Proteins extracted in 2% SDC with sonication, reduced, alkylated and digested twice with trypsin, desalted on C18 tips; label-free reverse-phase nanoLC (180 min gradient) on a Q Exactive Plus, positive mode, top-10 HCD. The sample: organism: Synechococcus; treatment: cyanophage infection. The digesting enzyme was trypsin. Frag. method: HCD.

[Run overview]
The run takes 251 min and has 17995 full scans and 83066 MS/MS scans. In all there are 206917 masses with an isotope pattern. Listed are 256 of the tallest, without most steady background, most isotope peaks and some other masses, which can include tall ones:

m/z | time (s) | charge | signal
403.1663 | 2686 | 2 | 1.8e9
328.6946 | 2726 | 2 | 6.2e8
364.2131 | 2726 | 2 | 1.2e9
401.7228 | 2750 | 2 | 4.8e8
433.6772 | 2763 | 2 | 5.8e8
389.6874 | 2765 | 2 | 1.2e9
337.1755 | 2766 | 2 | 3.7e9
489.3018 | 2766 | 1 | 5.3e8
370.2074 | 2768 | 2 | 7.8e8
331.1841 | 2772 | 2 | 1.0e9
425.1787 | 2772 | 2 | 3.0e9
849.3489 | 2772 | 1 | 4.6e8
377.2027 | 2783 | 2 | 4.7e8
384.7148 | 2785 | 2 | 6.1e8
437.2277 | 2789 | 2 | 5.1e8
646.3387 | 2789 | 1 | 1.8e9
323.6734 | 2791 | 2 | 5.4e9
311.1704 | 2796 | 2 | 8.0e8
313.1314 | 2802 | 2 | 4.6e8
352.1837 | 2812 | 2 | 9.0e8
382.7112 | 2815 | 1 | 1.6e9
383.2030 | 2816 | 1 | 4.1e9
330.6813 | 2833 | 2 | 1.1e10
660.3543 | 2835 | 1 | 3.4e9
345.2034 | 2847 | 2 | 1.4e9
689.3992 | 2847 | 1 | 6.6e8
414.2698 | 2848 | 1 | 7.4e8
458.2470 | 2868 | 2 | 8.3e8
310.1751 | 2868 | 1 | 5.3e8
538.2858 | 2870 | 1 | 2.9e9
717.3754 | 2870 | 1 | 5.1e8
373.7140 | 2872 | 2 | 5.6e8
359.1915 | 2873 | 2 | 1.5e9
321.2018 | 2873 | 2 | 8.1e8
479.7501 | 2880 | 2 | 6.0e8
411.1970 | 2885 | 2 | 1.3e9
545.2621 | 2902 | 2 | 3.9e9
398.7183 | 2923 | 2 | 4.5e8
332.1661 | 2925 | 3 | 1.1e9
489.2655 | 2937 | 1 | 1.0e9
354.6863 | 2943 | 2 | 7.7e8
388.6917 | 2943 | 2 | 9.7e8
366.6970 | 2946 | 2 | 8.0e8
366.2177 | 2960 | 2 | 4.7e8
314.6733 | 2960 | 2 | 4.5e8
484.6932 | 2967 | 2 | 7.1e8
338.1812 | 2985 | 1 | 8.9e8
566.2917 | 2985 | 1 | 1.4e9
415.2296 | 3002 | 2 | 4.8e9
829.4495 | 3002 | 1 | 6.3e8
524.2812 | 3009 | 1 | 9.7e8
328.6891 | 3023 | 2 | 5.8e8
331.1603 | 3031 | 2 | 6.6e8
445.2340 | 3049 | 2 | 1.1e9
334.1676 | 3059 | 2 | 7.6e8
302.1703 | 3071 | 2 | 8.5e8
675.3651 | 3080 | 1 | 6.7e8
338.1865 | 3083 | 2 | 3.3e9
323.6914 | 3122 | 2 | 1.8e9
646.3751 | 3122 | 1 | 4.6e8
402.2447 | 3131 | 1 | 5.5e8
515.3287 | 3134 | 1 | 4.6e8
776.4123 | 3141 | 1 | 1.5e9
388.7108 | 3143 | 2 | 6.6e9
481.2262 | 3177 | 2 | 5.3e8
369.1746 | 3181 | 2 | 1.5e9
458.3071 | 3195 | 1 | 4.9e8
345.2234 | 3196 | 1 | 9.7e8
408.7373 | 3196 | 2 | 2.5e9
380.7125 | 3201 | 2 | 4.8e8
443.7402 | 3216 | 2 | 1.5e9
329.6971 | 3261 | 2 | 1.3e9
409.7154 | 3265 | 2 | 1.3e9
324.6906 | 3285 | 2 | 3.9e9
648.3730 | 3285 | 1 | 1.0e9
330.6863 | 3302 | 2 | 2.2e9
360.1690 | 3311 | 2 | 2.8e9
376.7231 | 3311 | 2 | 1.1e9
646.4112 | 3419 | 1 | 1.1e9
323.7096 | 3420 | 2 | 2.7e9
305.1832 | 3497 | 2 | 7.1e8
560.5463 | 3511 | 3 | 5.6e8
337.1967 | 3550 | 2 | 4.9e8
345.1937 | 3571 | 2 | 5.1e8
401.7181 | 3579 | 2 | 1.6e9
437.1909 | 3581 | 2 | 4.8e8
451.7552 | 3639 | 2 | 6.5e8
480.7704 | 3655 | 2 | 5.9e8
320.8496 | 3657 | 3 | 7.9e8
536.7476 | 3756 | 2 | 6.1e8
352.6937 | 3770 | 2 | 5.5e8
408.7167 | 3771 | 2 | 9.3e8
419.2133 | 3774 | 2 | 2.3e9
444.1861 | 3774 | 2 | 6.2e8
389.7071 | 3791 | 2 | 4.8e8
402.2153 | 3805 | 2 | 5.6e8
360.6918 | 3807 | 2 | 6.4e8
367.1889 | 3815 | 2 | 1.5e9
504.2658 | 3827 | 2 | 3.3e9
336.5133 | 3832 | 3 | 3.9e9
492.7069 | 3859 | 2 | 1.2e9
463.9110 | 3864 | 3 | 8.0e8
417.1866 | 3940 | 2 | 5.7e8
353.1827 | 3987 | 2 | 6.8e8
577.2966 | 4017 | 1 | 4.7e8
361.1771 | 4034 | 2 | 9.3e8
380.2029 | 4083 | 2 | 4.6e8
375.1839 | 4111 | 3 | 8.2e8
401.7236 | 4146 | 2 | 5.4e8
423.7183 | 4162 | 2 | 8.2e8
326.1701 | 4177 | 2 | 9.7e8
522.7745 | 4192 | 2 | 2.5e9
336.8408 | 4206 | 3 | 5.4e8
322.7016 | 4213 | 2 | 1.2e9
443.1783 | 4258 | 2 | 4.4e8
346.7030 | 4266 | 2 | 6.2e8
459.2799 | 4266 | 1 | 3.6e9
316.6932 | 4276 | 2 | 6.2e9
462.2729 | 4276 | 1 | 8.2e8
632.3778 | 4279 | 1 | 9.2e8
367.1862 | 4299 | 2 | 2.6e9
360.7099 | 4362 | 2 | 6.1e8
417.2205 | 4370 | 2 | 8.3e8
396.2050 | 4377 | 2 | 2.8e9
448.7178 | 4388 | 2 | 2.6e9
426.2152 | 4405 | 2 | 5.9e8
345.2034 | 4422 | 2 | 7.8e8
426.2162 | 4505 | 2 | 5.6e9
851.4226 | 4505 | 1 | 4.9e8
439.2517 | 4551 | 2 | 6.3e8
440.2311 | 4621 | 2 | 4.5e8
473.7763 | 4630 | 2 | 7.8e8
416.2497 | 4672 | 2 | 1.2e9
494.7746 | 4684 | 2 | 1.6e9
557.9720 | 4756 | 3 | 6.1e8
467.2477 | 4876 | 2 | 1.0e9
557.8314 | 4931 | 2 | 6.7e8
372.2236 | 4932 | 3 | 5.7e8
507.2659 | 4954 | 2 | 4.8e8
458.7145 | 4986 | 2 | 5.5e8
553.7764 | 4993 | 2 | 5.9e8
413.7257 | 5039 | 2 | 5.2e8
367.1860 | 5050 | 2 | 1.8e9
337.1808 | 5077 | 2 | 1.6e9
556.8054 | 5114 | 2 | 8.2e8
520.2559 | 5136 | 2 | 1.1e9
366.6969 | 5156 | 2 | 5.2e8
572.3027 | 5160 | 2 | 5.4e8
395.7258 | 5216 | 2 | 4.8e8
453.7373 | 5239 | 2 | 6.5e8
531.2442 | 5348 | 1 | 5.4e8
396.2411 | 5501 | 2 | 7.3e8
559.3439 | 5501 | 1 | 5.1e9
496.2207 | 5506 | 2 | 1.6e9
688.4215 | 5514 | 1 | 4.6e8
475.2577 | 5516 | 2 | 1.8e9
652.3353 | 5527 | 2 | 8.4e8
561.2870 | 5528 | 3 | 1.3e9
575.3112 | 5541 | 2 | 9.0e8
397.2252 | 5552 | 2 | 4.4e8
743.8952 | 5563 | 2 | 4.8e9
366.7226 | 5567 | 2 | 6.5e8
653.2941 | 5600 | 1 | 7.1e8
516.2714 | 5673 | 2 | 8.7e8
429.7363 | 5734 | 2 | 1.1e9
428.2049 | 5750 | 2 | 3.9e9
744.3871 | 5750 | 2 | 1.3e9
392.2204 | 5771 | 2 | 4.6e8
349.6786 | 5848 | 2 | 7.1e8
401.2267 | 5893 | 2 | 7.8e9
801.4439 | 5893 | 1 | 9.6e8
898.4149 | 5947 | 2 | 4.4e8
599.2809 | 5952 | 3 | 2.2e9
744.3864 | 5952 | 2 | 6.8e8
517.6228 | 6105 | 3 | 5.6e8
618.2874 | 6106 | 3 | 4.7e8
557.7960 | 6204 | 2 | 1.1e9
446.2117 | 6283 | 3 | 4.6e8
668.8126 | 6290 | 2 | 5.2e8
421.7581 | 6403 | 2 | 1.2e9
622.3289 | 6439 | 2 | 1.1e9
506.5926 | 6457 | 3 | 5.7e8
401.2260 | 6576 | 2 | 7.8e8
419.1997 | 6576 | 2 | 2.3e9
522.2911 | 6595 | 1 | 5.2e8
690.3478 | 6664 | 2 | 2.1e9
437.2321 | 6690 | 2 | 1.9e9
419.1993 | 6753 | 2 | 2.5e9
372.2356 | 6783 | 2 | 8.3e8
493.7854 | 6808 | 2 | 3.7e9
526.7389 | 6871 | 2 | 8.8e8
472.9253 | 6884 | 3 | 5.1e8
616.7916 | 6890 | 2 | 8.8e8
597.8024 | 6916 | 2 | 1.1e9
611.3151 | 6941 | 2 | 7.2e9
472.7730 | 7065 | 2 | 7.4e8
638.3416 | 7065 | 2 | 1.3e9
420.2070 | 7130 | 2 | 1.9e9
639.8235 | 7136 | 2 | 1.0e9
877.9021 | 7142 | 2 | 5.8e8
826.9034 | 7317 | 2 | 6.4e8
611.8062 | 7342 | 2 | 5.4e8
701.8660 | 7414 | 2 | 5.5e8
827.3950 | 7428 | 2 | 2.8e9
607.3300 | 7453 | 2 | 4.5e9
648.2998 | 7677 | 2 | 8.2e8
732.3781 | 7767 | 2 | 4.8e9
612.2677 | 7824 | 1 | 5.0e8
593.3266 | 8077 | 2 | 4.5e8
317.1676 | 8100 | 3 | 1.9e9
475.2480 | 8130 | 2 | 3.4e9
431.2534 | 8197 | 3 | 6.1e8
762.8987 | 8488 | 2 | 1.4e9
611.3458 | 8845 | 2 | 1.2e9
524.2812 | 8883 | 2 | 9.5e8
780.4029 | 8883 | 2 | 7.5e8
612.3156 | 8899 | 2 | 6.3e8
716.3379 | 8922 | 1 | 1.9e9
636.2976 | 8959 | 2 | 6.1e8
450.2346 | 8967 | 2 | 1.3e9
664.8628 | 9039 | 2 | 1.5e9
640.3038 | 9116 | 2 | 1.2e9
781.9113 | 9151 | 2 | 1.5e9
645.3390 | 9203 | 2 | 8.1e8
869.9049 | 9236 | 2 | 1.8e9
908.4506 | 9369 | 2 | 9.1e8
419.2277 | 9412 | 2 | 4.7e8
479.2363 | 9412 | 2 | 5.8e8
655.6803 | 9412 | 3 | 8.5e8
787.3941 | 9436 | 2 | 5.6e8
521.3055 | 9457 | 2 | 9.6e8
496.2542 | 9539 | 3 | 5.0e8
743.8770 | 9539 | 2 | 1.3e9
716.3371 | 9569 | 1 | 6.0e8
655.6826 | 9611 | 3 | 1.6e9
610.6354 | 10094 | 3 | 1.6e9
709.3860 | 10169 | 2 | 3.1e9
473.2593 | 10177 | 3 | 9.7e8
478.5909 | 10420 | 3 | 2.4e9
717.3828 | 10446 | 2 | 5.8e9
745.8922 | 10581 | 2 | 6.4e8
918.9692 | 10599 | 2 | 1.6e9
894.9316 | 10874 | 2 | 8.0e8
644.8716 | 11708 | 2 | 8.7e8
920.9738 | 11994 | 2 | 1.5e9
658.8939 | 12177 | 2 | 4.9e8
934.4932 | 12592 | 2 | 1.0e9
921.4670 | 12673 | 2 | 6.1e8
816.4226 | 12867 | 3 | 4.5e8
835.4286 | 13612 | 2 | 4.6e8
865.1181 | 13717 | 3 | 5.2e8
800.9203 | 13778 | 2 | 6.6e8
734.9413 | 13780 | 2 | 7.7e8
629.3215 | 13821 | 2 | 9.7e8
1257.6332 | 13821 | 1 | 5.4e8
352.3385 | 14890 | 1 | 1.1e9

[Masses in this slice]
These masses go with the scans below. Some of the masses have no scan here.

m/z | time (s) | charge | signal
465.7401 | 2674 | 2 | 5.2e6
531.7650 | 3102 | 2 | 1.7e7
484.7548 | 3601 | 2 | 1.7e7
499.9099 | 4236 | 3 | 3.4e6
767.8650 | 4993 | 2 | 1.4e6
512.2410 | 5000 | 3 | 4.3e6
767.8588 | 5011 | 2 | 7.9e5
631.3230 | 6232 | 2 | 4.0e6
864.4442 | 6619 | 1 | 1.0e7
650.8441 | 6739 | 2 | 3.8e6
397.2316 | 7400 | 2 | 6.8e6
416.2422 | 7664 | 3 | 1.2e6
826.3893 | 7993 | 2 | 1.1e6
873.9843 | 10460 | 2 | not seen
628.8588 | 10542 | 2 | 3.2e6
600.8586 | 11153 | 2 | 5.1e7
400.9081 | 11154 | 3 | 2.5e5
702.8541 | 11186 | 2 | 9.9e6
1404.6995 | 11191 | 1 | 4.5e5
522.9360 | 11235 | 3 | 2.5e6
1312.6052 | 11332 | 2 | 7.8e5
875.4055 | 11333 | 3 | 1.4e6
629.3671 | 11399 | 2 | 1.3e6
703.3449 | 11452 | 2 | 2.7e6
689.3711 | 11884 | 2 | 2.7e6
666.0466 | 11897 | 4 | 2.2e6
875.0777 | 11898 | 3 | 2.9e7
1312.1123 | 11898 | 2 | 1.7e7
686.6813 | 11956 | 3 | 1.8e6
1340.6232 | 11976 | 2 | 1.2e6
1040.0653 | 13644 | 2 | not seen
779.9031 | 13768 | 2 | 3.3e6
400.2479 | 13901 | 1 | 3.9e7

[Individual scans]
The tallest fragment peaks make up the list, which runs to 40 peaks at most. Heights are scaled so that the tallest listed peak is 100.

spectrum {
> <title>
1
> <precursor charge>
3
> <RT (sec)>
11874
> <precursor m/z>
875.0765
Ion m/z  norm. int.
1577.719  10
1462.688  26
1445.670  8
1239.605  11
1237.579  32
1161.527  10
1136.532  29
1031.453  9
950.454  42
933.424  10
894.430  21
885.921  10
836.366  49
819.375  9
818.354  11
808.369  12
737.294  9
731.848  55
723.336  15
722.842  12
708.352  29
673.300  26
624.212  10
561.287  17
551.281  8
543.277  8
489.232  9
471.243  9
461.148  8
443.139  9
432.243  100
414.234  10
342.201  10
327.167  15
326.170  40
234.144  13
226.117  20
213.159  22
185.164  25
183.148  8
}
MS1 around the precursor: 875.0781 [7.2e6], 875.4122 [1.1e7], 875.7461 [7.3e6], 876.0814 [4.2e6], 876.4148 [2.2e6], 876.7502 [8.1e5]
Assignment: IVEESDYPIDPQTWNQFEPTSK
How sure: 99%
Peak labels: 432.243 [y4] | 731.848 [y12^2] | 836.366 [b7] | 950.454 [y8] | 326.170 [int. PID] | 1237.579 [y10] | 1136.532 [y9] | 708.352 [y6] | 673.300 [b6] | 1462.688 [y12] | 185.164 [a2] | 213.159 [b2] | 894.430 [y15^2] | 226.117 [int. PQ] | 561.287 [y5] | 327.167 [int. PQT] | 723.336 [y12-NH3^2] | 234.144 [y2] | 722.842 [y12-H2O^2] | 808.369 [a7] | 818.354 [b7-H2O] | 414.234 [y4-H2O] | 1161.527 [b10] | 885.921 [y15-NH3^2] | 1577.719 [y13] | 342.201 [b3] | 933.424 [b8] | 489.232 [int. DYPI] | 471.243 [b4] | 543.277 [y5-H2O] | 1445.670 [y12-NH3] | 461.148 [int. EESD] | 551.281 [int. PIDPQ]

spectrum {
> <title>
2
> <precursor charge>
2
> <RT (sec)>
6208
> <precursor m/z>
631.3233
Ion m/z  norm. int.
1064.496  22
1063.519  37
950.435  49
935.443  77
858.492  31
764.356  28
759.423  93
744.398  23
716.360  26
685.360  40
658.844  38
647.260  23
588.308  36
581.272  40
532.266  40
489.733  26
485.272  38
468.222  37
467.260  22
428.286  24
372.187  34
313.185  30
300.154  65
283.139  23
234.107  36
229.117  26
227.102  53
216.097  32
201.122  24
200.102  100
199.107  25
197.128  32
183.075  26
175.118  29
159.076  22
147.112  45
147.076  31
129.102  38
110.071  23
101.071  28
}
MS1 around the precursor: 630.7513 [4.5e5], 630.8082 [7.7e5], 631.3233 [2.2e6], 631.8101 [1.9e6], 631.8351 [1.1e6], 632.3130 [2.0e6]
Assignment: AASAALITNTNSQ
How sure: 90%
Peak labels: 485.272 [b6] | 234.107 [y2] | 372.187 [b5] | 216.097 [y2-H2O] | 147.076 [y1] | 101.071 [immonium Q] | 647.260 [y6-NH3] | 283.139 [b4-H2O] | 467.260 [b6-H2O]

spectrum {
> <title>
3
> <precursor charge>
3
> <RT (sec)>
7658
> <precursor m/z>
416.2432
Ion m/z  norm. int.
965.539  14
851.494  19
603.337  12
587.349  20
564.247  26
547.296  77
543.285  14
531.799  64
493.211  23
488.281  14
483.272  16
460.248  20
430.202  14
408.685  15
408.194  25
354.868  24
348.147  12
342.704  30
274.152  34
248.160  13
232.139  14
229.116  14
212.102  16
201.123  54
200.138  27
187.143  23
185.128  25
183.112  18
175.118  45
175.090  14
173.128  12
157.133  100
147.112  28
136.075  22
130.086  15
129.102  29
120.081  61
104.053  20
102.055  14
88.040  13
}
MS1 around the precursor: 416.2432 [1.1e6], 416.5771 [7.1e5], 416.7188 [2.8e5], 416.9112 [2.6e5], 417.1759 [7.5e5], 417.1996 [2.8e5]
Assignment: ALPNSFK[Carbamidomethyl]ALTK
How sure: 70%
Peak labels: 157.133 [a2] | 531.799 [y9^2] | 120.081 [immonium F] | 129.102 [y1-H2O] | 147.112 [y1] | 185.128 [b2] | 354.868 [y9^3] | 851.494 [y7] | 483.272 [y8^2] | 130.086 [y1-NH3] | 965.539 [y8] | 248.160 [y2]

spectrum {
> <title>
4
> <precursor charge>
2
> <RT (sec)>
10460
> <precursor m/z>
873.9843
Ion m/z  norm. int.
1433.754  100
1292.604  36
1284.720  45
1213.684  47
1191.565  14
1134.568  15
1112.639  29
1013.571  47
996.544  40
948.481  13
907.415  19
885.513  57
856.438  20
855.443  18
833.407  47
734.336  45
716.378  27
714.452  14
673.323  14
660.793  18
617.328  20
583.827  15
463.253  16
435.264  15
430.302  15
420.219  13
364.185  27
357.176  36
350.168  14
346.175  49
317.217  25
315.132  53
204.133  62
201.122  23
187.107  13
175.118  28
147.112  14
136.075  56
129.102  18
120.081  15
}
Assignment: LSYVATVQGNGNLLIGK
How sure: 90%
Peak labels: 204.133 [y2] | 885.513 [y9] | 136.075 [immonium Y] | 346.175 [b3-H2O] | 1213.684 [y12] | 1013.571 [y10] | 1284.720 [y13] | 996.544 [y10-NH3] | 1112.639 [y11] | 364.185 [b3] | 317.217 [y3] | 201.122 [b2] | 617.328 [b6-H2O] | 129.102 [y1-H2O] | 463.253 [b4] | 430.302 [y4] | 714.452 [y7] | 147.112 [y1] | 350.168 [int. SYV] | 187.107 [y2-NH3]

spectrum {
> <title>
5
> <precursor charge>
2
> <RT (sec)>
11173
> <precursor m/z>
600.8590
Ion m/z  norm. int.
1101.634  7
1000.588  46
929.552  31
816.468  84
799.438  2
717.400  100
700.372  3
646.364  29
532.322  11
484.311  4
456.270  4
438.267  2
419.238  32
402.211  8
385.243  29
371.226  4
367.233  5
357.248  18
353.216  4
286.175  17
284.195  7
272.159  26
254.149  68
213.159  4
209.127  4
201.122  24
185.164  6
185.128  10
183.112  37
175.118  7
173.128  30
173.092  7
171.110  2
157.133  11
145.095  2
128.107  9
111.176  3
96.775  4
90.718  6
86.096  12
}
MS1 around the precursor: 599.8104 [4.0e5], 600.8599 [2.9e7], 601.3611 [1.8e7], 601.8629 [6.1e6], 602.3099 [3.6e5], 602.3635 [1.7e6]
Assignment: VTALVANLPFR
How sure: 99%
Peak labels: 717.400 [y6] | 816.468 [y7] | 254.149 [b3-H2O] | 1000.588 [y9] | 183.112 [b2-H2O] | 419.238 [y3] | 929.552 [y8] | 173.128 [a2] | 646.364 [y5] | 385.243 [b4] | 272.159 [b3] | 201.122 [b2] | 357.248 [a4] | 286.175 [int. TAL] | 86.096 [immonium L/I] | 532.322 [y4] | 157.133 [int. AL-CO] | 185.128 [int. AL] | 402.211 [y3-NH3] | 173.092 [int. TA] | 1101.634 [y10] | 175.118 [y1] | 284.195 [int. ALV] | 185.164 [int. LV-CO] | 367.233 [b4-H2O] | 484.311 [b5] | 213.159 [int. LV] | 700.372 [y6-NH3] | 171.110 [int. VA] | 799.438 [y7-NH3] | 145.095 [int. TA-CO]

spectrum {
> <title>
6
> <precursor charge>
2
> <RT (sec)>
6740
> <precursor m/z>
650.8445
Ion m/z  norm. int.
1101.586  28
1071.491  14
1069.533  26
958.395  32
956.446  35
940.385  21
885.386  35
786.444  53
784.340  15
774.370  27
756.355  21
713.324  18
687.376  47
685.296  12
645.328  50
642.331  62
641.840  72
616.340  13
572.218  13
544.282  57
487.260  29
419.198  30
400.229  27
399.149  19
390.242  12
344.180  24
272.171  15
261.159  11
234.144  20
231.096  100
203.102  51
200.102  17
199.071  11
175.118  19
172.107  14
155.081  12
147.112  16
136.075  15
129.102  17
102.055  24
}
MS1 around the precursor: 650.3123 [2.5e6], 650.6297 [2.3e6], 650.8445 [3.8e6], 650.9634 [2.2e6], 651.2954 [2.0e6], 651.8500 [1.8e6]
Assignment: QASEVVAQEALR
How sure: 90%
Peak labels: 641.840 [precursor-H2O^2] | 642.331 [precursor-NH3^2] | 786.444 [y7] | 687.376 [y6] | 1101.586 [y10] | 102.055 [immonium E] | 175.118 [y1] | 399.149 [b4-NH3] | 200.102 [b2] | 172.107 [a2] | 616.340 [y5]

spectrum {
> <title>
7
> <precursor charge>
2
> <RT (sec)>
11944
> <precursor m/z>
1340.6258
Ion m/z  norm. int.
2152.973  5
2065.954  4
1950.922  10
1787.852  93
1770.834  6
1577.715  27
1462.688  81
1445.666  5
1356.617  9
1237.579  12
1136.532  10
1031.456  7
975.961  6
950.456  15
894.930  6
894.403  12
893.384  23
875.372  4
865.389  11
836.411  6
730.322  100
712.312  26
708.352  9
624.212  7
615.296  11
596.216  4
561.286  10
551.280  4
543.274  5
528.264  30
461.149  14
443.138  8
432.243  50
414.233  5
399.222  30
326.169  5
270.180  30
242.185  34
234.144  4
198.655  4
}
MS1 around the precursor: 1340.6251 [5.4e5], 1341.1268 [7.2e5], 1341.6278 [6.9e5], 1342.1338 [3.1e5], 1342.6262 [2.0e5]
Relative to scan 1, this peptide measures about 57.03 Da heavier. Recurring here: that scan's y4, y5, y6, y8, y9, y10, y12 and y13. Moved by the same mass: scan 1's b2 to 270.180, b3 to 399.222, b4 to 528.264, b6 to 730.322, b7 to 893.384.
Assignment: [Carbamidomethyl]-IVEESDYPIDPQTWNQFEPTSK
How sure: 75%
Peak labels: 730.322 [b6] | 1787.852 [y15] | 1462.688 [y12] | 432.243 [y4] | 242.185 [a2] | 270.180 [b2] | 399.222 [b3] | 528.264 [b4] | 1577.715 [y13] | 712.312 [b6-H2O] | 893.384 [b7] | 950.456 [y8] | 461.149 [int. EESD] | 1237.579 [y10] | 615.296 [b5] | 865.389 [a7] | 1136.532 [y9] | 1950.922 [y16] | 561.286 [y5] | 708.352 [y6] | 1770.834 [y15-NH3] | 836.411 [y7] | 975.961 [y16^2] | 326.169 [int. PID] | 1445.666 [y12-NH3] | 2152.973 [y18] | 414.233 [y4-H2O] | 543.274 [y5-H2O] | 2065.954 [y17] | 875.372 [b7-H2O] | 551.280 [int. PIDPQ] | 234.144 [y2]

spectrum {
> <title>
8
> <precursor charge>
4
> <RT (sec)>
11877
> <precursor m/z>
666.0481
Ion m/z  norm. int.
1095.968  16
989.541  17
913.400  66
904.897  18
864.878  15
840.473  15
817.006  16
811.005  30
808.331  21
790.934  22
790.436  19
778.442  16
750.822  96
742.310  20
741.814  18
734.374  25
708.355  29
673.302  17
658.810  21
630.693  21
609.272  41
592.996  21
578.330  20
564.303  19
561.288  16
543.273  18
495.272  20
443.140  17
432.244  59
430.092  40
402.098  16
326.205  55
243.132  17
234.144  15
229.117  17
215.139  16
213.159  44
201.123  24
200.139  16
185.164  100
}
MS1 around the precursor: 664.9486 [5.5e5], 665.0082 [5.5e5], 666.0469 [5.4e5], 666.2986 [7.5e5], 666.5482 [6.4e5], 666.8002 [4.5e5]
Assignment: IVEESDYPIDPQTWNQFEPTSK + a potassium ion in place of a proton (+37.956 Da) (site open)
How sure: 40%
Peak labels: 185.164 [a2] | 913.400 [y15^2] | 432.244 [y4] | 213.159 [b2] | 708.355 [y6] | 808.331 [y13^2] | 904.897 [y15-NH3^2] | 543.273 [y5-H2O] | 673.302 [b6] | 1095.968 [y18^2] | 561.288 [y5] | 234.144 [y2] | 864.878 [y14^2]

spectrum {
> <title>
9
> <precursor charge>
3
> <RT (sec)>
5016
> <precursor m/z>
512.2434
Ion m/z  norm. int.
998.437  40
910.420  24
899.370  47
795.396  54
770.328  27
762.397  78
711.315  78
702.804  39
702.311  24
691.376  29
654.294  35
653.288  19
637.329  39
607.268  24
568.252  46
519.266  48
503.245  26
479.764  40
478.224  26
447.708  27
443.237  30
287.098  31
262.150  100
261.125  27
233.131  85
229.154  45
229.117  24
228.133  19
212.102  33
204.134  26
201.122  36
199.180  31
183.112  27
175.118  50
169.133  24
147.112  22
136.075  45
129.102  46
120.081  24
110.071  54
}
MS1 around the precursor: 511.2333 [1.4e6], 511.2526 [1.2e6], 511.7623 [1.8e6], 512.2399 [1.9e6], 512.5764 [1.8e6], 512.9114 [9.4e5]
Assignment: INTAHVEYETDSR
How sure: 99%
Peak labels: 262.150 [y2] | 711.315 [y12^2] | 110.071 [immonium H] | 175.118 [y1] | 519.266 [b5-H2O] | 899.370 [y7] | 568.252 [y9^2] | 136.075 [immonium Y] | 998.437 [y8] | 702.804 [y12-NH3^2] | 201.122 [int. VE-CO] | 654.294 [y11^2] | 770.328 [y6] | 478.224 [y4] | 702.311 [y12-H2O^2] | 229.117 [int. VE] | 607.268 [y5] | 228.133 [b2]

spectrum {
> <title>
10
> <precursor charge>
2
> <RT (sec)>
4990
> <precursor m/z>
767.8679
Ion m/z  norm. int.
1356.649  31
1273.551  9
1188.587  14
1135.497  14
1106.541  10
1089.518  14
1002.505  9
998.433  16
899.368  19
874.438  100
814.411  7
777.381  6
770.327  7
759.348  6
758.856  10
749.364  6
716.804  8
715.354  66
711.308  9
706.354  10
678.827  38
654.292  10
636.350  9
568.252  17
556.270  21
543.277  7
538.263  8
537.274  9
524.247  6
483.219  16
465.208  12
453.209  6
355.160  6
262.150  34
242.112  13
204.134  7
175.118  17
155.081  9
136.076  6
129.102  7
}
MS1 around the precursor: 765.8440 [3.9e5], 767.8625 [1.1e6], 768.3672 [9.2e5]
The same neutral mass as scan 9, at another charge and at about the same time. Shared peaks include that scan's y1, y2, y6, y7, y8, y9^2, y11^2 and y12^2.
Assignment: INTAHVEYETDSR
How sure: 90%
Peak labels: 262.150 [y2] | 899.368 [y7] | 175.118 [y1] | 568.252 [y9^2] | 998.433 [y8] | 1135.497 [y9] | 654.292 [y11^2] | 758.856 [precursor-H2O^2] | 636.350 [b6] | 537.274 [b5] | 711.308 [y12^2] | 1273.551 [b11] | 770.327 [y6] | 136.076 [immonium Y] | 759.348 [precursor-NH3^2]

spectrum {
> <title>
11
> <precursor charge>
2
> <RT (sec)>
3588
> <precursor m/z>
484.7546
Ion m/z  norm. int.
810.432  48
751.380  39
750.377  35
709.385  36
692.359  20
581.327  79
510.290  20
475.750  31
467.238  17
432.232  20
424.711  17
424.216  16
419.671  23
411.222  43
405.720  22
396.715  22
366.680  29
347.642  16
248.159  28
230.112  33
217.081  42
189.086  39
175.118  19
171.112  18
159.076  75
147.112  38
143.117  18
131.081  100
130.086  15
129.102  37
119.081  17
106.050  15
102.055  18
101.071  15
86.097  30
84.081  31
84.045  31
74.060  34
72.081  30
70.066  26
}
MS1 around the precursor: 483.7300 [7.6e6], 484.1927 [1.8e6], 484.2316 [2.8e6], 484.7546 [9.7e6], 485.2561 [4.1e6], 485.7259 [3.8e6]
Assignment: SATQAVYTK
How sure: 99%
Peak labels: 131.081 [a2] | 581.327 [y5] | 159.076 [b2] | 810.432 [y7] | 411.222 [y3] | 147.112 [y1] | 129.102 [y1-H2O] | 709.385 [y6] | 74.060 [immonium T] | 230.112 [int. TQ] | 475.750 [precursor-H2O^2] | 84.045 [immonium Q-NH3] | 84.081 [immonium K-NH3] | 72.081 [immonium V] | 248.159 [y2] | 396.715 [y7-H2O^2] | 405.720 [y7^2] | 692.359 [y6-NH3] | 510.290 [y4] | 432.232 [y8-H2O^2] | 143.117 [int. AV-CO] | 171.112 [int. AV] | 130.086 [y1-NH3] | 101.071 [immonium Q]

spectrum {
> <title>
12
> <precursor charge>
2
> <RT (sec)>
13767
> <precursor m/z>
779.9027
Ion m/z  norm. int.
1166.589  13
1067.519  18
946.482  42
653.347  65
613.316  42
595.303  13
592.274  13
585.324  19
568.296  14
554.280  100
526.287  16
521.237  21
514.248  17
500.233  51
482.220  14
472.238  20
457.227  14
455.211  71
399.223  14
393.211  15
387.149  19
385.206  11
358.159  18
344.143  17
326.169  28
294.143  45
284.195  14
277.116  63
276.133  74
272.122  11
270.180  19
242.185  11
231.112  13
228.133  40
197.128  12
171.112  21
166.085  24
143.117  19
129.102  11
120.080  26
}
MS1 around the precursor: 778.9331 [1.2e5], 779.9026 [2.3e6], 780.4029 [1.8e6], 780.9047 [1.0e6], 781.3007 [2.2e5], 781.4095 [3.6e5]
Assignment: GLIDDVPVEEVVQF
How sure: 99%
Peak labels: 554.280 [int. PVEEV] | 276.133 [y2-H2O] | 455.211 [int. PVEE] | 653.347 [int. PVEEVV] | 277.116 [y2-NH3] | 294.143 [y2] | 613.316 [b6] | 946.482 [y8] | 326.169 [int. PVE] | 120.080 [immonium F] | 166.085 [y1] | 171.112 [b2] | 143.117 [a2] | 585.324 [a6] | 358.159 [int. VEE] | 1067.519 [b10] | 344.143 [int. IDD] | 514.248 [b5] | 393.211 [y3] | 284.195 [b3] | 399.223 [b4] | 457.227 [int. LIDD] | 1166.589 [b11] | 595.303 [b6-H2O]

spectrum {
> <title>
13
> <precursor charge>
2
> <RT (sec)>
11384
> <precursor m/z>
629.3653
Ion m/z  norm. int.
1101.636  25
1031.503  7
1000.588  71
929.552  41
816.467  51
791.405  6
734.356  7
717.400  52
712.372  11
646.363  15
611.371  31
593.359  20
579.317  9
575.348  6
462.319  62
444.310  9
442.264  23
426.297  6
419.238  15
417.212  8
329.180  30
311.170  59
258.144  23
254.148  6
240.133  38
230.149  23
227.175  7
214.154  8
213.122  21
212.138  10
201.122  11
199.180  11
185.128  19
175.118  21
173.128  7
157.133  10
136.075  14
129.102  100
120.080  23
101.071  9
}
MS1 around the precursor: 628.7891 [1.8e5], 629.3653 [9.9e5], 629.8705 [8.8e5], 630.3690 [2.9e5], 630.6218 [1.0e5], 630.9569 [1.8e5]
Relative to scan 5, this peptide measures about 57.01 Da heavier. Shared peaks include that scan's y1, y3, y5, y6, y7, y8, y9 and y10. Moved by the same mass: scan 5's b3 to 329.180, b4 to 442.264.
Assignment: [Carbamidomethyl]-VTALVANLPFR
How sure: 85%
Peak labels: 129.102 [a1] | 1000.588 [y9] | 311.170 [b3-H2O] | 717.400 [y6] | 816.467 [y7] | 929.552 [y8] | 240.133 [b2-H2O] | 329.180 [b3] | 1101.636 [y10] | 258.144 [b2] | 120.080 [immonium F] | 442.264 [b4] | 230.149 [a2] | 175.118 [y1] | 185.128 [int. AL] | 646.363 [y5] | 419.238 [y3] | 157.133 [int. AL-CO]

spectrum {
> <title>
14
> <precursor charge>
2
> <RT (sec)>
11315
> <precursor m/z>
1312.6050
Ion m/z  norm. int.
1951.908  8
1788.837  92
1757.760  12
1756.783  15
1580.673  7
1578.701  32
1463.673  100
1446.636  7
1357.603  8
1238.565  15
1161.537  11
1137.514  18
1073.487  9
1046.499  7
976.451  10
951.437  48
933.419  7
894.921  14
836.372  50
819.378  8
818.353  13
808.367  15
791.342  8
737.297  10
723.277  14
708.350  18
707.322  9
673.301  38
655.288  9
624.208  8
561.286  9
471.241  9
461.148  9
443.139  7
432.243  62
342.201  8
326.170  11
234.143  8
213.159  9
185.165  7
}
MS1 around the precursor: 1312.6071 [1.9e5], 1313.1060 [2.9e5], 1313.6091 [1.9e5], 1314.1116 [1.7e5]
Compared with scan 1, the neutral mass is about 0.99 Da heavier. Recurring here: scan 1's b6, b7, b8, b10, y2, y4, y5 and y6. Moved by the same mass: that scan's y8 to 951.437, y9 to 1137.514, y10 to 1238.565, y12 to 1463.673, y13 to 1578.701.
Assignment: IVEESDYPIDPQTWN[Deamidated]QFEPTSK
How sure: 80%
Close rivals: IVEESDYPIDPQTWNQ[Deamidated]FEPTSK [15%]
The peaks do not settle the modification site.
Peak labels (top candidate): 1463.673 [y12] | 1788.837 [y15] | 432.243 [y4] | 836.372 [b7] | 951.437 [y8] | 673.301 [b6] | 1578.701 [y13] | 708.350 [y6] | 1137.514 [y9] | 808.367 [a7] | 1238.565 [y10] | 894.921 [y15^2] | 818.353 [b7-H2O] | 326.170 [int. PID] | 1161.537 [b10] | 976.451 [y16^2] | 655.288 [b6-H2O] | 213.159 [b2] | 561.286 [y5] | 461.148 [int. EESD] | 471.241 [b4] | 1951.908 [y16] | 342.201 [b3] | 819.378 [y7-NH3] | 234.143 [y2] | 933.419 [b8] | 1046.499 [b9] | 185.165 [a2] | 1446.636 [y12-NH3]

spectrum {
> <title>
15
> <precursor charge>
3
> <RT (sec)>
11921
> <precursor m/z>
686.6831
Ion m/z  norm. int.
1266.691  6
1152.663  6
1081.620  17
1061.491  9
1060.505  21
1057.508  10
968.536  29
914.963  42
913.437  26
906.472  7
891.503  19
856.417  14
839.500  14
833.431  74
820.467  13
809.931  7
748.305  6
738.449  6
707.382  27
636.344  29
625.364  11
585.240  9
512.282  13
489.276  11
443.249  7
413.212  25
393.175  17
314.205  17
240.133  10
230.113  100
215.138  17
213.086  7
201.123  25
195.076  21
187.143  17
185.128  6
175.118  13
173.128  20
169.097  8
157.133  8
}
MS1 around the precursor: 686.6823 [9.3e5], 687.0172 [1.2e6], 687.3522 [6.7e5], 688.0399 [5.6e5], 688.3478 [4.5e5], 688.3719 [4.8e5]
Assignment: TQYPAAC[Carbamidomethyl]NAIETLLVHEK
How sure: 99%
Peak labels: 230.113 [b2] | 833.431 [y15^2] | 914.963 [y16^2] | 968.536 [y8] | 413.212 [y3] | 393.175 [b3] | 1081.620 [y9] | 187.143 [int. TL-CO] | 215.138 [int. TL] | 839.500 [y7] | 512.282 [y4] | 625.364 [y5] | 240.133 [int. PAA] | 585.240 [int. PAAC[Carbamidomethyl]NA] | 169.097 [int. PA] | 157.133 [int. AI-CO] | 213.086 [b2-NH3] | 185.128 [int. AI] | 1266.691 [y11] | 738.449 [y6] | 1152.663 [y10]

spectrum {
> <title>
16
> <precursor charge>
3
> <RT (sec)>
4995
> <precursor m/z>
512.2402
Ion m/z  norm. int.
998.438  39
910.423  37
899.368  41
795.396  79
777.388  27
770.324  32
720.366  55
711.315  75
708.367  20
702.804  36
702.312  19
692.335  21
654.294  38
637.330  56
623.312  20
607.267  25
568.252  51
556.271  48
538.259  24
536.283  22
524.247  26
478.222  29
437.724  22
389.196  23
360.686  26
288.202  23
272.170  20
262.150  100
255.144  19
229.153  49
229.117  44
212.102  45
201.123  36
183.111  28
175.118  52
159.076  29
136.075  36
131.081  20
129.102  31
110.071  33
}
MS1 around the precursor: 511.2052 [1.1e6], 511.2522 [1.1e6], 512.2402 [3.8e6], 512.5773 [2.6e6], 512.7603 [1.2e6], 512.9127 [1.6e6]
The same precursor as scan 9 and at about the same time. The peaks in common include that scan's y4, y5, y6, y7, y8, y9^2, y11^2 and y12^2.
Assignment: INTAHVEYETDSR
How sure: 99%
Peak labels: 262.150 [y2] | 711.315 [y12^2] | 175.118 [y1] | 568.252 [y9^2] | 229.117 [int. VE] | 899.368 [y7] | 998.438 [y8] | 654.294 [y11^2] | 702.804 [y12-NH3^2] | 201.123 [int. VE-CO] | 136.075 [immonium Y] | 110.071 [immonium H] | 770.324 [y6] | 478.222 [y4] | 607.267 [y5] | 702.312 [y12-H2O^2]

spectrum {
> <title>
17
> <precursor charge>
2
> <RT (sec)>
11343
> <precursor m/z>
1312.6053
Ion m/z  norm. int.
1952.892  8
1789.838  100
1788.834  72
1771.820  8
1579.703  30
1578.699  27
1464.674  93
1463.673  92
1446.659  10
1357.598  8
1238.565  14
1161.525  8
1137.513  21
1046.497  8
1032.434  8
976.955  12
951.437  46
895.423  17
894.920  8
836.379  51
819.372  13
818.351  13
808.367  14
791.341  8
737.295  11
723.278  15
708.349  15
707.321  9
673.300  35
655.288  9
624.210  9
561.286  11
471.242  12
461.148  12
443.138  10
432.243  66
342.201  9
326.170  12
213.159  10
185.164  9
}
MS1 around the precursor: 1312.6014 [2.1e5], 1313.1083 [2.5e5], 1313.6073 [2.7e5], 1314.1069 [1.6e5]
Relative to scan 1, the neutral mass is about 0.99 Da heavier. Shared peaks include scan 1's b2, b3, b4, b6, b10, y4, y5 and y6. Moved by the same mass: that scan's y8 to 951.437, y9 to 1137.513, y10 to 1238.565, y12 to 1463.673, y13 to 1578.699.
Assignment: IVEESDYPIDPQTWN[Deamidated]QFEPTSK
How sure: 85%
Close rivals: IVEESDYPIDPQTWNQ[Deamidated]FEPTSK [15%]
The peaks do not settle the modification site.
Peak labels (top candidate): 1789.838 [y15 isotope] | 1464.674 [y12 isotope] | 1463.673 [y12] | 1788.834 [y15] | 432.243 [y4] | 951.437 [y8] | 673.300 [b6] | 1579.703 [y13 isotope] | 1578.699 [y13] | 1137.513 [y9] | 895.423 [y15^2 isotope] | 708.349 [y6] | 1238.565 [y10] | 818.351 [b7-H2O] | 326.170 [int. PID] | 461.148 [int. EESD] | 471.242 [b4] | 561.286 [y5] | 213.159 [b2] | 1446.659 [y12-NH3] | 655.288 [b6-H2O] | 342.201 [b3] | 185.164 [a2] | 1161.525 [b10] | 894.920 [y15^2] | 1771.820 [y15-NH3] | 1046.497 [b9]

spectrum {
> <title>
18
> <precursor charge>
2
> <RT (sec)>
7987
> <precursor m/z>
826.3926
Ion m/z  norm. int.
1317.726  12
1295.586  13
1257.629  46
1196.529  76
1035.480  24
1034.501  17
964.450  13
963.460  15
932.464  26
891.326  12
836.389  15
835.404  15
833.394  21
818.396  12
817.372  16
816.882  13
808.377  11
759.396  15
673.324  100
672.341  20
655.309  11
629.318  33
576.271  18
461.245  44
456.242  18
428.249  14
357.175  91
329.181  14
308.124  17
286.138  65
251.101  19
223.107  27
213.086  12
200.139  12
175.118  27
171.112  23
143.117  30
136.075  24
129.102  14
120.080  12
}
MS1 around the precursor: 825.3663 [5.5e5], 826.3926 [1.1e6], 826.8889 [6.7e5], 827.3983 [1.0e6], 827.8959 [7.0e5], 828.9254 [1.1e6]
Assignment: SYGSPDIVNDGDTIAK
How sure: 90%
Peak labels: 1257.629 [y12] | 629.318 [y12^2] | 223.107 [a2] | 932.464 [y9] | 136.075 [immonium Y] | 833.394 [y8] | 251.101 [b2] | 308.124 [b3] | 129.102 [y1-H2O] | 200.139 [y2-H2O]

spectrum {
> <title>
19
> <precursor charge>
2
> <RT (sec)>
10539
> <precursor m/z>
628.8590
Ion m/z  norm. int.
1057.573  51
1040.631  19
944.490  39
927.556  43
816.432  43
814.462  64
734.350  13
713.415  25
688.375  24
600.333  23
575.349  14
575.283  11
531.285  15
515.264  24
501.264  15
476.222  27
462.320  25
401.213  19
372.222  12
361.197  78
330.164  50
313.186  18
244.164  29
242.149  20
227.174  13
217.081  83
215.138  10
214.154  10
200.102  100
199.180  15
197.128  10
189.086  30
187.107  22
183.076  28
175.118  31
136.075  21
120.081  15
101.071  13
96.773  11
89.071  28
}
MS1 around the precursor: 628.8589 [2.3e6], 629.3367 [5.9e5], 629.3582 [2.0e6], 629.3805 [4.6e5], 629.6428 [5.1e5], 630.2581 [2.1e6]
Assignment: SEILTLVEGAPK
How sure: 99%
Peak labels: 217.081 [b2] | 814.462 [y8] | 330.164 [b3] | 189.086 [a2] | 244.164 [y2] | 713.415 [y7] | 600.333 [y6] | 1040.631 [y10] | 501.264 [y5] | 372.222 [y4]

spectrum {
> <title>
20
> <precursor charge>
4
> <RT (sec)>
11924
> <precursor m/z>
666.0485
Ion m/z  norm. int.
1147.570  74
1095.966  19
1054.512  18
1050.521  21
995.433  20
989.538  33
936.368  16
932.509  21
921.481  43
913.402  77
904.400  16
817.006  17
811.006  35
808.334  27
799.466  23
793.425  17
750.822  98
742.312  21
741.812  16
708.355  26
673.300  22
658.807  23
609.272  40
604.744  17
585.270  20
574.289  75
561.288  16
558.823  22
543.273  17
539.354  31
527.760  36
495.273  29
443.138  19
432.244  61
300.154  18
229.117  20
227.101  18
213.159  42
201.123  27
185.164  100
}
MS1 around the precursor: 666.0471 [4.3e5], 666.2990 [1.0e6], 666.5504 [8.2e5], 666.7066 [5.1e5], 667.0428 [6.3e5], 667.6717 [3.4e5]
Assignment: IVEESDYPIDPQTWNQFEPTSK plus a potassium ion in place of a proton (+37.956 Da), site not determined
How sure: 40%
Peak labels: 185.164 [a2] | 913.402 [y15^2] | 432.244 [y4] | 213.159 [b2] | 808.334 [y13^2] | 708.355 [y6] | 673.300 [b6] | 1095.966 [y18^2] | 543.273 [y5-H2O] | 904.400 [y15-H2O^2] | 561.288 [y5]

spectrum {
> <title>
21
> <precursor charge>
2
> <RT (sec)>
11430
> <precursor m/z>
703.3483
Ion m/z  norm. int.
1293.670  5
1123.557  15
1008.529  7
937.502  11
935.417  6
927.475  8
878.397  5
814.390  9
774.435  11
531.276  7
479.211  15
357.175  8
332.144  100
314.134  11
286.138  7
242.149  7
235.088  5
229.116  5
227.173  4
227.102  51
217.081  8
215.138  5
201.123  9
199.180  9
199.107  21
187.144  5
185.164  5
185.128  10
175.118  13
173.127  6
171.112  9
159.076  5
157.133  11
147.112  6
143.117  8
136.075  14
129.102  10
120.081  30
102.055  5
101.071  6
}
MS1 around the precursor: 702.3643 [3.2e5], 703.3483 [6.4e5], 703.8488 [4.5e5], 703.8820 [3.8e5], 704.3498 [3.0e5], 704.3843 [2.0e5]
Assignment: LAEGN[Deamidated]SIQLFPES
How sure: 65%
Close rivals: LAEGNSIQ[Deamidated]LFPES [15%]
The peaks do not settle the modification site.
Peak labels (top candidate): 332.144 [y3] | 227.102 [int. PE] | 120.081 [immonium F] | 199.107 [int. PE-CO] | 479.211 [y4] | 314.134 [y3-H2O] | 157.133 [a2] | 185.128 [b2] | 814.390 [b8] | 201.123 [int. SI] | 927.475 [b9] | 217.081 [y2-H2O] | 242.149 [int. IQ] | 101.071 [immonium Q] | 173.127 [int. SI-CO] | 102.055 [immonium E] | 235.088 [y2]

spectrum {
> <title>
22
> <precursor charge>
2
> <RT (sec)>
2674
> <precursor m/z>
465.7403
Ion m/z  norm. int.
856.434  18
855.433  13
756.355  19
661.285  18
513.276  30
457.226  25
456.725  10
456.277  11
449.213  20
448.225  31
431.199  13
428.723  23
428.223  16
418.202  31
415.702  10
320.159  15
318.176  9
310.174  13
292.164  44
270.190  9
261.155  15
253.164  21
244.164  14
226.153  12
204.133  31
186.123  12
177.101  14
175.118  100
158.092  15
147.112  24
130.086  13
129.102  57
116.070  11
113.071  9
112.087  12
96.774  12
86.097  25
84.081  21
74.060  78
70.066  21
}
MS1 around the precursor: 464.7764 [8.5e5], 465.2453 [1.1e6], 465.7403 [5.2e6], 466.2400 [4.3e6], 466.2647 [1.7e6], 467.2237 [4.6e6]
Assignment: RLNEENR
How sure: 60%
Peak labels: 175.118 [y1] | 418.202 [y3] | 513.276 [b4] | 457.226 [precursor-NH3^2] | 86.097 [immonium L/I] | 253.164 [b2-NH3] | 756.355 [b6] | 661.285 [y5] | 158.092 [y1-NH3] | 112.087 [immonium R-NH3] | 270.190 [b2]

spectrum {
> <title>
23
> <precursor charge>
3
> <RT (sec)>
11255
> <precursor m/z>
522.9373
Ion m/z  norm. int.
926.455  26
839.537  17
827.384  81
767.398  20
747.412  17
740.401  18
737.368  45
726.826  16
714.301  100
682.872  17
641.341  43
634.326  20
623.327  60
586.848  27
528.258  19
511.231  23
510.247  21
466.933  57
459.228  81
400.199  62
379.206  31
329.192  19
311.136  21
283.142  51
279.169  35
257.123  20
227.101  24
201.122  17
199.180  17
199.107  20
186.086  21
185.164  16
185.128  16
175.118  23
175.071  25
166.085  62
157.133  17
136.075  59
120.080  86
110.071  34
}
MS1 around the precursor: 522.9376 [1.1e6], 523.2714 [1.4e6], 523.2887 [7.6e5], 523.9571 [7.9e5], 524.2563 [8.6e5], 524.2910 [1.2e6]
Assignment: DSERPEIVLQHML
How sure: 99%
Peak labels: 714.301 [b6] | 827.384 [b7] | 400.199 [y3] | 641.341 [y5] | 110.071 [immonium H] | 379.206 [int. LQH] | 926.455 [b8] | 175.071 [a2] | 511.231 [y4-NH3] | 510.247 [y4-H2O] | 528.258 [y4] | 740.401 [y6] | 682.872 [y11^2]

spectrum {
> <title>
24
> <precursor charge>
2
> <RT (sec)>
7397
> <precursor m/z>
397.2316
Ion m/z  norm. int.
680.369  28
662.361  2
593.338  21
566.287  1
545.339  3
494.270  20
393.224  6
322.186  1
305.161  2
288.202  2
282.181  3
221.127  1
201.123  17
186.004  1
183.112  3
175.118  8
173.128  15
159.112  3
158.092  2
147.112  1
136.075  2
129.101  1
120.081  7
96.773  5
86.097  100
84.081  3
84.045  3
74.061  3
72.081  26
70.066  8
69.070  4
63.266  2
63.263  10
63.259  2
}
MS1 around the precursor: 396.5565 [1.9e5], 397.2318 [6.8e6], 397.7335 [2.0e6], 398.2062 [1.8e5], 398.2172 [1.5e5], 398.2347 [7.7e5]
Assignment: ISVTAFR
How sure: 99%
Peak labels: 86.097 [immonium L/I] | 680.369 [y6] | 72.081 [immonium V] | 593.338 [y5] | 494.270 [y4] | 201.123 [b2] | 173.128 [a2] | 175.118 [y1] | 120.081 [immonium F] | 393.224 [y3] | 74.061 [immonium T] | 183.112 [b2-H2O] | 282.181 [b3-H2O] | 158.092 [y1-NH3] | 305.161 [y2-NH3] | 662.361 [y6-H2O] | 322.186 [y2]

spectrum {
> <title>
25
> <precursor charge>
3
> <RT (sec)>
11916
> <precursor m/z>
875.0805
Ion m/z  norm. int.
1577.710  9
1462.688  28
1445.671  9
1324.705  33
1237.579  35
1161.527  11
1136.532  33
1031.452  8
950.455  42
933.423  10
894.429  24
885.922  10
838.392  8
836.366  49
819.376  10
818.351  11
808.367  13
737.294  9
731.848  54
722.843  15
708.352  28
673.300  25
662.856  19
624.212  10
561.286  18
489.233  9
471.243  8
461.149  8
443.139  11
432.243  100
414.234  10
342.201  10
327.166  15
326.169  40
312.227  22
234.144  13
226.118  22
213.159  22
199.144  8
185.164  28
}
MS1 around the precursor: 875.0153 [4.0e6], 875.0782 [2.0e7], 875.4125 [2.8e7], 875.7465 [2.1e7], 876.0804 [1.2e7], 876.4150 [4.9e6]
Same precursor as scan 1. Shared peaks include that scan's y6, y8, y9, y10, y12, y12^2, y13 and y15^2.
Assignment: IVEESDYPIDPQTWNQFEPTSK
How sure: 99%
Peak labels: 432.243 [y4] | 731.848 [y12^2] | 836.366 [b7] | 950.455 [y8] | 326.169 [int. PID] | 1237.579 [y10] | 1136.532 [y9] | 185.164 [a2] | 708.352 [y6] | 1462.688 [y12] | 673.300 [b6] | 894.429 [y15^2] | 213.159 [b2] | 226.118 [int. PQ] | 561.286 [y5] | 327.166 [int. PQT] | 722.843 [y12-H2O^2] | 808.367 [a7] | 234.144 [y2] | 1161.527 [b10] | 818.351 [b7-H2O] | 342.201 [b3] | 933.423 [b8] | 414.234 [y4-H2O] | 885.922 [y15-NH3^2] | 1445.671 [y12-NH3] | 1577.710 [y13] | 489.233 [int. DYPI] | 471.243 [b4] | 461.149 [int. EESD]

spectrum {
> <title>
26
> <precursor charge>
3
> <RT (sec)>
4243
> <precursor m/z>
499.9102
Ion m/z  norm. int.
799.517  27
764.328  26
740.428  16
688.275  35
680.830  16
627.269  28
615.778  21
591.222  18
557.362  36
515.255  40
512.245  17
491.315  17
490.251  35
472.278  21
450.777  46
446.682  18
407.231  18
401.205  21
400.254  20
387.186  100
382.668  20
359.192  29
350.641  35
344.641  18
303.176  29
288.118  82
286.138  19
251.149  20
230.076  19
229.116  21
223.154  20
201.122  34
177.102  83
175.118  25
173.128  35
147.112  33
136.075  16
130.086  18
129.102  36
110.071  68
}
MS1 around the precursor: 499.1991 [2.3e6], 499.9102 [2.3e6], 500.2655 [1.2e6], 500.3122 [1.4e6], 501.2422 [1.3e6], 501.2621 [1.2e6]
Assignment: HLQQNIHDYSSR
How sure: 99%
Peak labels: 110.071 [immonium H] | 627.269 [y5] | 764.328 [y6] | 175.118 [y1] | 615.778 [y10-NH3^2] | 382.668 [y6^2] | 251.149 [b2] | 223.154 [a2] | 512.245 [y4] | 136.075 [immonium Y] | 680.830 [y11^2]

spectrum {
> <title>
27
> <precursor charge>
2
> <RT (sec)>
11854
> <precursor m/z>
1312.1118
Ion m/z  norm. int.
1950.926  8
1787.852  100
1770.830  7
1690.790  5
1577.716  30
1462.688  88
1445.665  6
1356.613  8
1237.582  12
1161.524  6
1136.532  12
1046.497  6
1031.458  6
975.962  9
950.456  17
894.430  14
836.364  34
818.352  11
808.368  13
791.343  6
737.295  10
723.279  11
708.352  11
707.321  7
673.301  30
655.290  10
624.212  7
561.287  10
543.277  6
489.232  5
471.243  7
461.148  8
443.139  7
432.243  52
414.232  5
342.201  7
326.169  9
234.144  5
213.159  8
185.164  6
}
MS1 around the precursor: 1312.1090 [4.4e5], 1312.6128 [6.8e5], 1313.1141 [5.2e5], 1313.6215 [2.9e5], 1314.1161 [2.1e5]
The same neutral mass as scan 1, at another charge and at about the same time. Recurring here: scan 1's y5, y6, y8, y9, y10, y12, y13 and y15^2.
Assignment: IVEESDYPIDPQTWNQFEPTSK
How sure: 99%
Peak labels: 1787.852 [y15] | 1462.688 [y12] | 432.243 [y4] | 836.364 [b7] | 1577.716 [y13] | 673.301 [b6] | 950.456 [y8] | 894.430 [y15^2] | 808.368 [a7] | 1136.532 [y9] | 1237.582 [y10] | 818.352 [b7-H2O] | 708.352 [y6] | 561.287 [y5] | 655.290 [b6-H2O] | 326.169 [int. PID] | 975.962 [y16^2] | 1950.926 [y16] | 213.159 [b2] | 461.148 [int. EESD] | 471.243 [b4] | 342.201 [b3] | 1770.830 [y15-NH3] | 1161.524 [b10] | 1046.497 [b9] | 1445.665 [y12-NH3] | 185.164 [a2] | 543.277 [y5-H2O] | 489.232 [int. DYPI] | 1690.790 [y14] | 414.232 [y4-H2O] | 234.144 [y2]

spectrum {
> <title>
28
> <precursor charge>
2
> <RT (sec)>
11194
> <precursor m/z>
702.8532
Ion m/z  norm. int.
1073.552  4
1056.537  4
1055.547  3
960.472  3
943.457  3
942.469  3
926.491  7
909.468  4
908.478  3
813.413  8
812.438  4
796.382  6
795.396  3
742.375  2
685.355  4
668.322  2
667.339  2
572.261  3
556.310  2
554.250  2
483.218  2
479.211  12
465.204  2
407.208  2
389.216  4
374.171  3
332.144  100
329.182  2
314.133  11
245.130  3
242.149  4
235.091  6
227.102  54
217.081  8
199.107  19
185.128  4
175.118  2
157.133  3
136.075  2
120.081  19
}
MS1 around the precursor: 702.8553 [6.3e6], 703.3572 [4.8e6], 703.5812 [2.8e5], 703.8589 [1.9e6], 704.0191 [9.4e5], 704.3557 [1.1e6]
Assignment: LAEGNSIQLFPES
How sure: 99%
Peak labels: 332.144 [y3] | 227.102 [int. PE] | 120.081 [immonium F] | 199.107 [int. PE-CO] | 479.211 [y4] | 314.133 [y3-H2O] | 217.081 [y2-H2O] | 813.413 [b8] | 926.491 [b9] | 235.091 [y2] | 796.382 [b8-NH3] | 185.128 [b2] | 909.468 [b9-NH3] | 685.355 [b7] | 1073.552 [b10] | 389.216 [int. QLF] | 242.149 [int. IQ] | 1056.537 [b10-NH3] | 374.171 [int. FPE] | 572.261 [b6] | 908.478 [b9-H2O] | 795.396 [b8-H2O] | 1055.547 [b10-H2O] | 157.133 [a2] | 245.130 [int. FP] | 554.250 [b6-H2O] | 668.322 [b7-NH3] | 667.339 [b7-H2O] | 329.182 [int. SIQ]

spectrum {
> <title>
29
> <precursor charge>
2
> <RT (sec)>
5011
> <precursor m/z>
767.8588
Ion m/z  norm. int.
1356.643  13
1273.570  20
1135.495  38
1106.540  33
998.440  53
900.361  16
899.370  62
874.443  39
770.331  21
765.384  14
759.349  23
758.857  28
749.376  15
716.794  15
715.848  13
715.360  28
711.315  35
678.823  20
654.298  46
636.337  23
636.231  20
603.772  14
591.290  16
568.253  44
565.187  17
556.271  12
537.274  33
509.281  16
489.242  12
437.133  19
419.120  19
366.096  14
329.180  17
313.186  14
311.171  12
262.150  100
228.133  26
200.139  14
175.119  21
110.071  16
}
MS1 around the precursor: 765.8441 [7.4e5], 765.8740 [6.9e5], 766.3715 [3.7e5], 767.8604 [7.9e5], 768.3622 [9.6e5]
The same neutral mass as scan 16, at another charge and at about the same time. The peaks in common include that scan's y1, y2, y6, y7, y8, y9^2, y11^2 and y12^2.
Assignment: INTAHVEYETDSR
How sure: 99%
Peak labels: 262.150 [y2] | 899.370 [y7] | 998.440 [y8] | 654.298 [y11^2] | 568.253 [y9^2] | 1135.495 [y9] | 711.315 [y12^2] | 537.274 [b5] | 758.857 [precursor-H2O^2] | 228.133 [b2] | 636.337 [b6] | 759.349 [precursor-NH3^2] | 175.119 [y1] | 770.331 [y6] | 1273.570 [b11] | 329.180 [b3] | 509.281 [a5] | 110.071 [immonium H] | 200.139 [a2] | 765.384 [b7] | 603.772 [y10^2] | 311.171 [b3-H2O]

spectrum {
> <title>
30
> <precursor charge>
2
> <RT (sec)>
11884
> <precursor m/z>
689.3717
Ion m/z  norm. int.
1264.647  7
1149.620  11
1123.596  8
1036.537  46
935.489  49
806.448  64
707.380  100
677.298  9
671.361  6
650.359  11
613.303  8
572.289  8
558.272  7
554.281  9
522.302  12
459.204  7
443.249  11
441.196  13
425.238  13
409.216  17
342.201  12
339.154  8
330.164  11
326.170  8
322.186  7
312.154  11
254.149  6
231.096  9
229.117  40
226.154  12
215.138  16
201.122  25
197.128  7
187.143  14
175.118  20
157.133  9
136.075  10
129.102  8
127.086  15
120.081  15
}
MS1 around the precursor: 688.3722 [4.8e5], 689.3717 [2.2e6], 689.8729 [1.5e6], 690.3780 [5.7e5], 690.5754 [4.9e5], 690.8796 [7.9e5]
Assignment: LDLTEVGQLSFR
How sure: 99%
Peak labels: 707.380 [y6] | 806.448 [y7] | 935.489 [y8] | 1036.537 [y9] | 229.117 [b2] | 201.122 [a2] | 175.118 [y1] | 409.216 [y3] | 215.138 [int. LT] | 120.081 [immonium F] | 187.143 [int. LT-CO] | 425.238 [b4-H2O] | 342.201 [b3] | 522.302 [y4] | 330.164 [int. DLT] | 443.249 [b4] | 1149.620 [y10] | 312.154 [int. DLT-H2O] | 650.359 [y5] | 554.281 [b5-H2O] | 231.096 [int. TE] | 572.289 [b5] | 459.204 [int. DLTE] | 322.186 [y2] | 197.128 [int. LT-H2O] | 1264.647 [y11] | 671.361 [b6]

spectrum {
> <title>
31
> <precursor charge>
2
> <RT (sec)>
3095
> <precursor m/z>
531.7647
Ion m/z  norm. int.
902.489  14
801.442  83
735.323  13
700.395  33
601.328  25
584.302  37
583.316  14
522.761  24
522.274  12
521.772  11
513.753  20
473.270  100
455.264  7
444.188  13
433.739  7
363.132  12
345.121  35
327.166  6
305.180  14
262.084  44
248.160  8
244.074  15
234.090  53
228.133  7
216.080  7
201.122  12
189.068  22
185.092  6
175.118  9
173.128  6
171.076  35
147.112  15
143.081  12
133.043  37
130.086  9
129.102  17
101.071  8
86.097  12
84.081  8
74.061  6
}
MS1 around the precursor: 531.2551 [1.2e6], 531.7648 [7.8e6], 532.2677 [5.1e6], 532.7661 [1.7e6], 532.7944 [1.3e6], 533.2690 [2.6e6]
Assignment: C[Carbamidomethyl]TTVQPAGTK
How sure: 99%
Peak labels: 473.270 [y5] | 801.442 [y8] | 234.090 [a2] | 262.084 [b2] | 133.043 [a1] | 584.302 [y6-NH3] | 345.121 [b3-H2O] | 700.395 [y7] | 601.328 [y6] | 522.761 [precursor-H2O^2] | 129.102 [y1-H2O] | 244.074 [b2-H2O] | 147.112 [y1] | 583.316 [y6-H2O] | 305.180 [y3] | 902.489 [y9] | 444.188 [b4-H2O] | 363.132 [b3] | 201.122 [int. TV] | 130.086 [y1-NH3] | 101.071 [immonium Q] | 84.081 [immonium K-NH3] | 248.160 [y2] | 228.133 [y5-H2O^2] | 74.061 [immonium T] | 173.128 [int. TV-CO] | 327.166 [int. PAGT]

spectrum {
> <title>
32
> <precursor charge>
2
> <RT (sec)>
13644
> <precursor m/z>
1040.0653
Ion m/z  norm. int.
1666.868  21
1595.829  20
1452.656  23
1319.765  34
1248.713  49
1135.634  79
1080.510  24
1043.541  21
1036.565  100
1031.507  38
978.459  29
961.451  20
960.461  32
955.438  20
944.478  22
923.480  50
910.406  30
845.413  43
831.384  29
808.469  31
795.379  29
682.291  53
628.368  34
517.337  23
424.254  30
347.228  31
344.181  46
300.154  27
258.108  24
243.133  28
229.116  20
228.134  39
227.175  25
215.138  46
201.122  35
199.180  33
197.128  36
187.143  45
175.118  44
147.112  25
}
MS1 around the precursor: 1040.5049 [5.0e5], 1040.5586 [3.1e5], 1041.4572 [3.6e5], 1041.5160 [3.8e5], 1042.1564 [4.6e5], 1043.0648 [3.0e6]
Assignment: LLGEAEM[Oxidation]ALVLDYQGLSIK
How sure: 90%
Peak labels: 1036.565 [y9] | 1135.634 [y10] | 923.480 [y8] | 1248.713 [y11] | 201.122 [int. LS] | 628.368 [y6-NH3] | 1319.765 [y12] | 199.180 [a2] | 347.228 [y3] | 831.384 [b8] | 300.154 [int. LGE] | 227.175 [b2] | 147.112 [y1] | 258.108 [int. GEA] | 517.337 [y5] | 944.478 [b9] | 1043.541 [b10] | 1666.868 [y15] | 1595.829 [y14] | 229.116 [int. LD]

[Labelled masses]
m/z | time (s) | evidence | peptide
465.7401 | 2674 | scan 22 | RLNEENR (uncertain)
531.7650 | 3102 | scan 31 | C[Carbamidomethyl]TTVQPAGTK
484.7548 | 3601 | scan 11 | SATQAVYTK
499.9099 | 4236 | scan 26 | HLQQNIHDYSSR
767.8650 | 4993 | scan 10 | INTAHVEYETDSR
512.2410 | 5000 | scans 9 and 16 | INTAHVEYETDSR
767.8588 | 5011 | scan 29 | INTAHVEYETDSR
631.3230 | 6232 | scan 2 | AASAALITNTNSQ
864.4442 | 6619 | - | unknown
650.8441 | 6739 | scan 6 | QASEVVAQEALR
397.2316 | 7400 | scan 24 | ISVTAFR
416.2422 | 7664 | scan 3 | ALPNSFK[Carbamidomethyl]ALTK (uncertain)
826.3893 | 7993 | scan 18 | SYGSPDIVNDGDTIAK
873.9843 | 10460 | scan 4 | LSYVATVQGNGNLLIGK
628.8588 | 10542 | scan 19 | SEILTLVEGAPK
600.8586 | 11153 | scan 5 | VTALVANLPFR
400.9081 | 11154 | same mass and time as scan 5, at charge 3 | VTALVANLPFR
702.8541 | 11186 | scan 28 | LAEGNSIQLFPES
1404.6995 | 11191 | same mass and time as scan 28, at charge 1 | LAEGNSIQLFPES
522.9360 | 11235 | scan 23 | DSERPEIVLQHML
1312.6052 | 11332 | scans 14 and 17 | IVEESDYPIDPQTWN[Deamidated]QFEPTSK (site uncertain)
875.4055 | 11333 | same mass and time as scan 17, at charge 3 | IVEESDYPIDPQTWN[Deamidated]QFEPTSK (site uncertain)
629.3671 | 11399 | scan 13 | [Carbamidomethyl]-VTALVANLPFR
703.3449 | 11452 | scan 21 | LAEGN[Deamidated]SIQLFPES (uncertain)
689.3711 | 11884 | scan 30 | LDLTEVGQLSFR
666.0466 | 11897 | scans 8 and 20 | IVEESDYPIDPQTWNQFEPTSK plus a potassium ion in place of a proton (+37.956 Da), site not determined (only a guess)
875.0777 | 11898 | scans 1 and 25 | IVEESDYPIDPQTWNQFEPTSK
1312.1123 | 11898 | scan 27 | IVEESDYPIDPQTWNQFEPTSK
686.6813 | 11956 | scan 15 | TQYPAAC[Carbamidomethyl]NAIETLLVHEK
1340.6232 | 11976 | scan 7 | [Carbamidomethyl]-IVEESDYPIDPQTWNQFEPTSK (uncertain)
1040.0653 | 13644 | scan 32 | LLGEAEM[Oxidation]ALVLDYQGLSIK
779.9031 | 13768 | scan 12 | GLIDDVPVEEVVQF
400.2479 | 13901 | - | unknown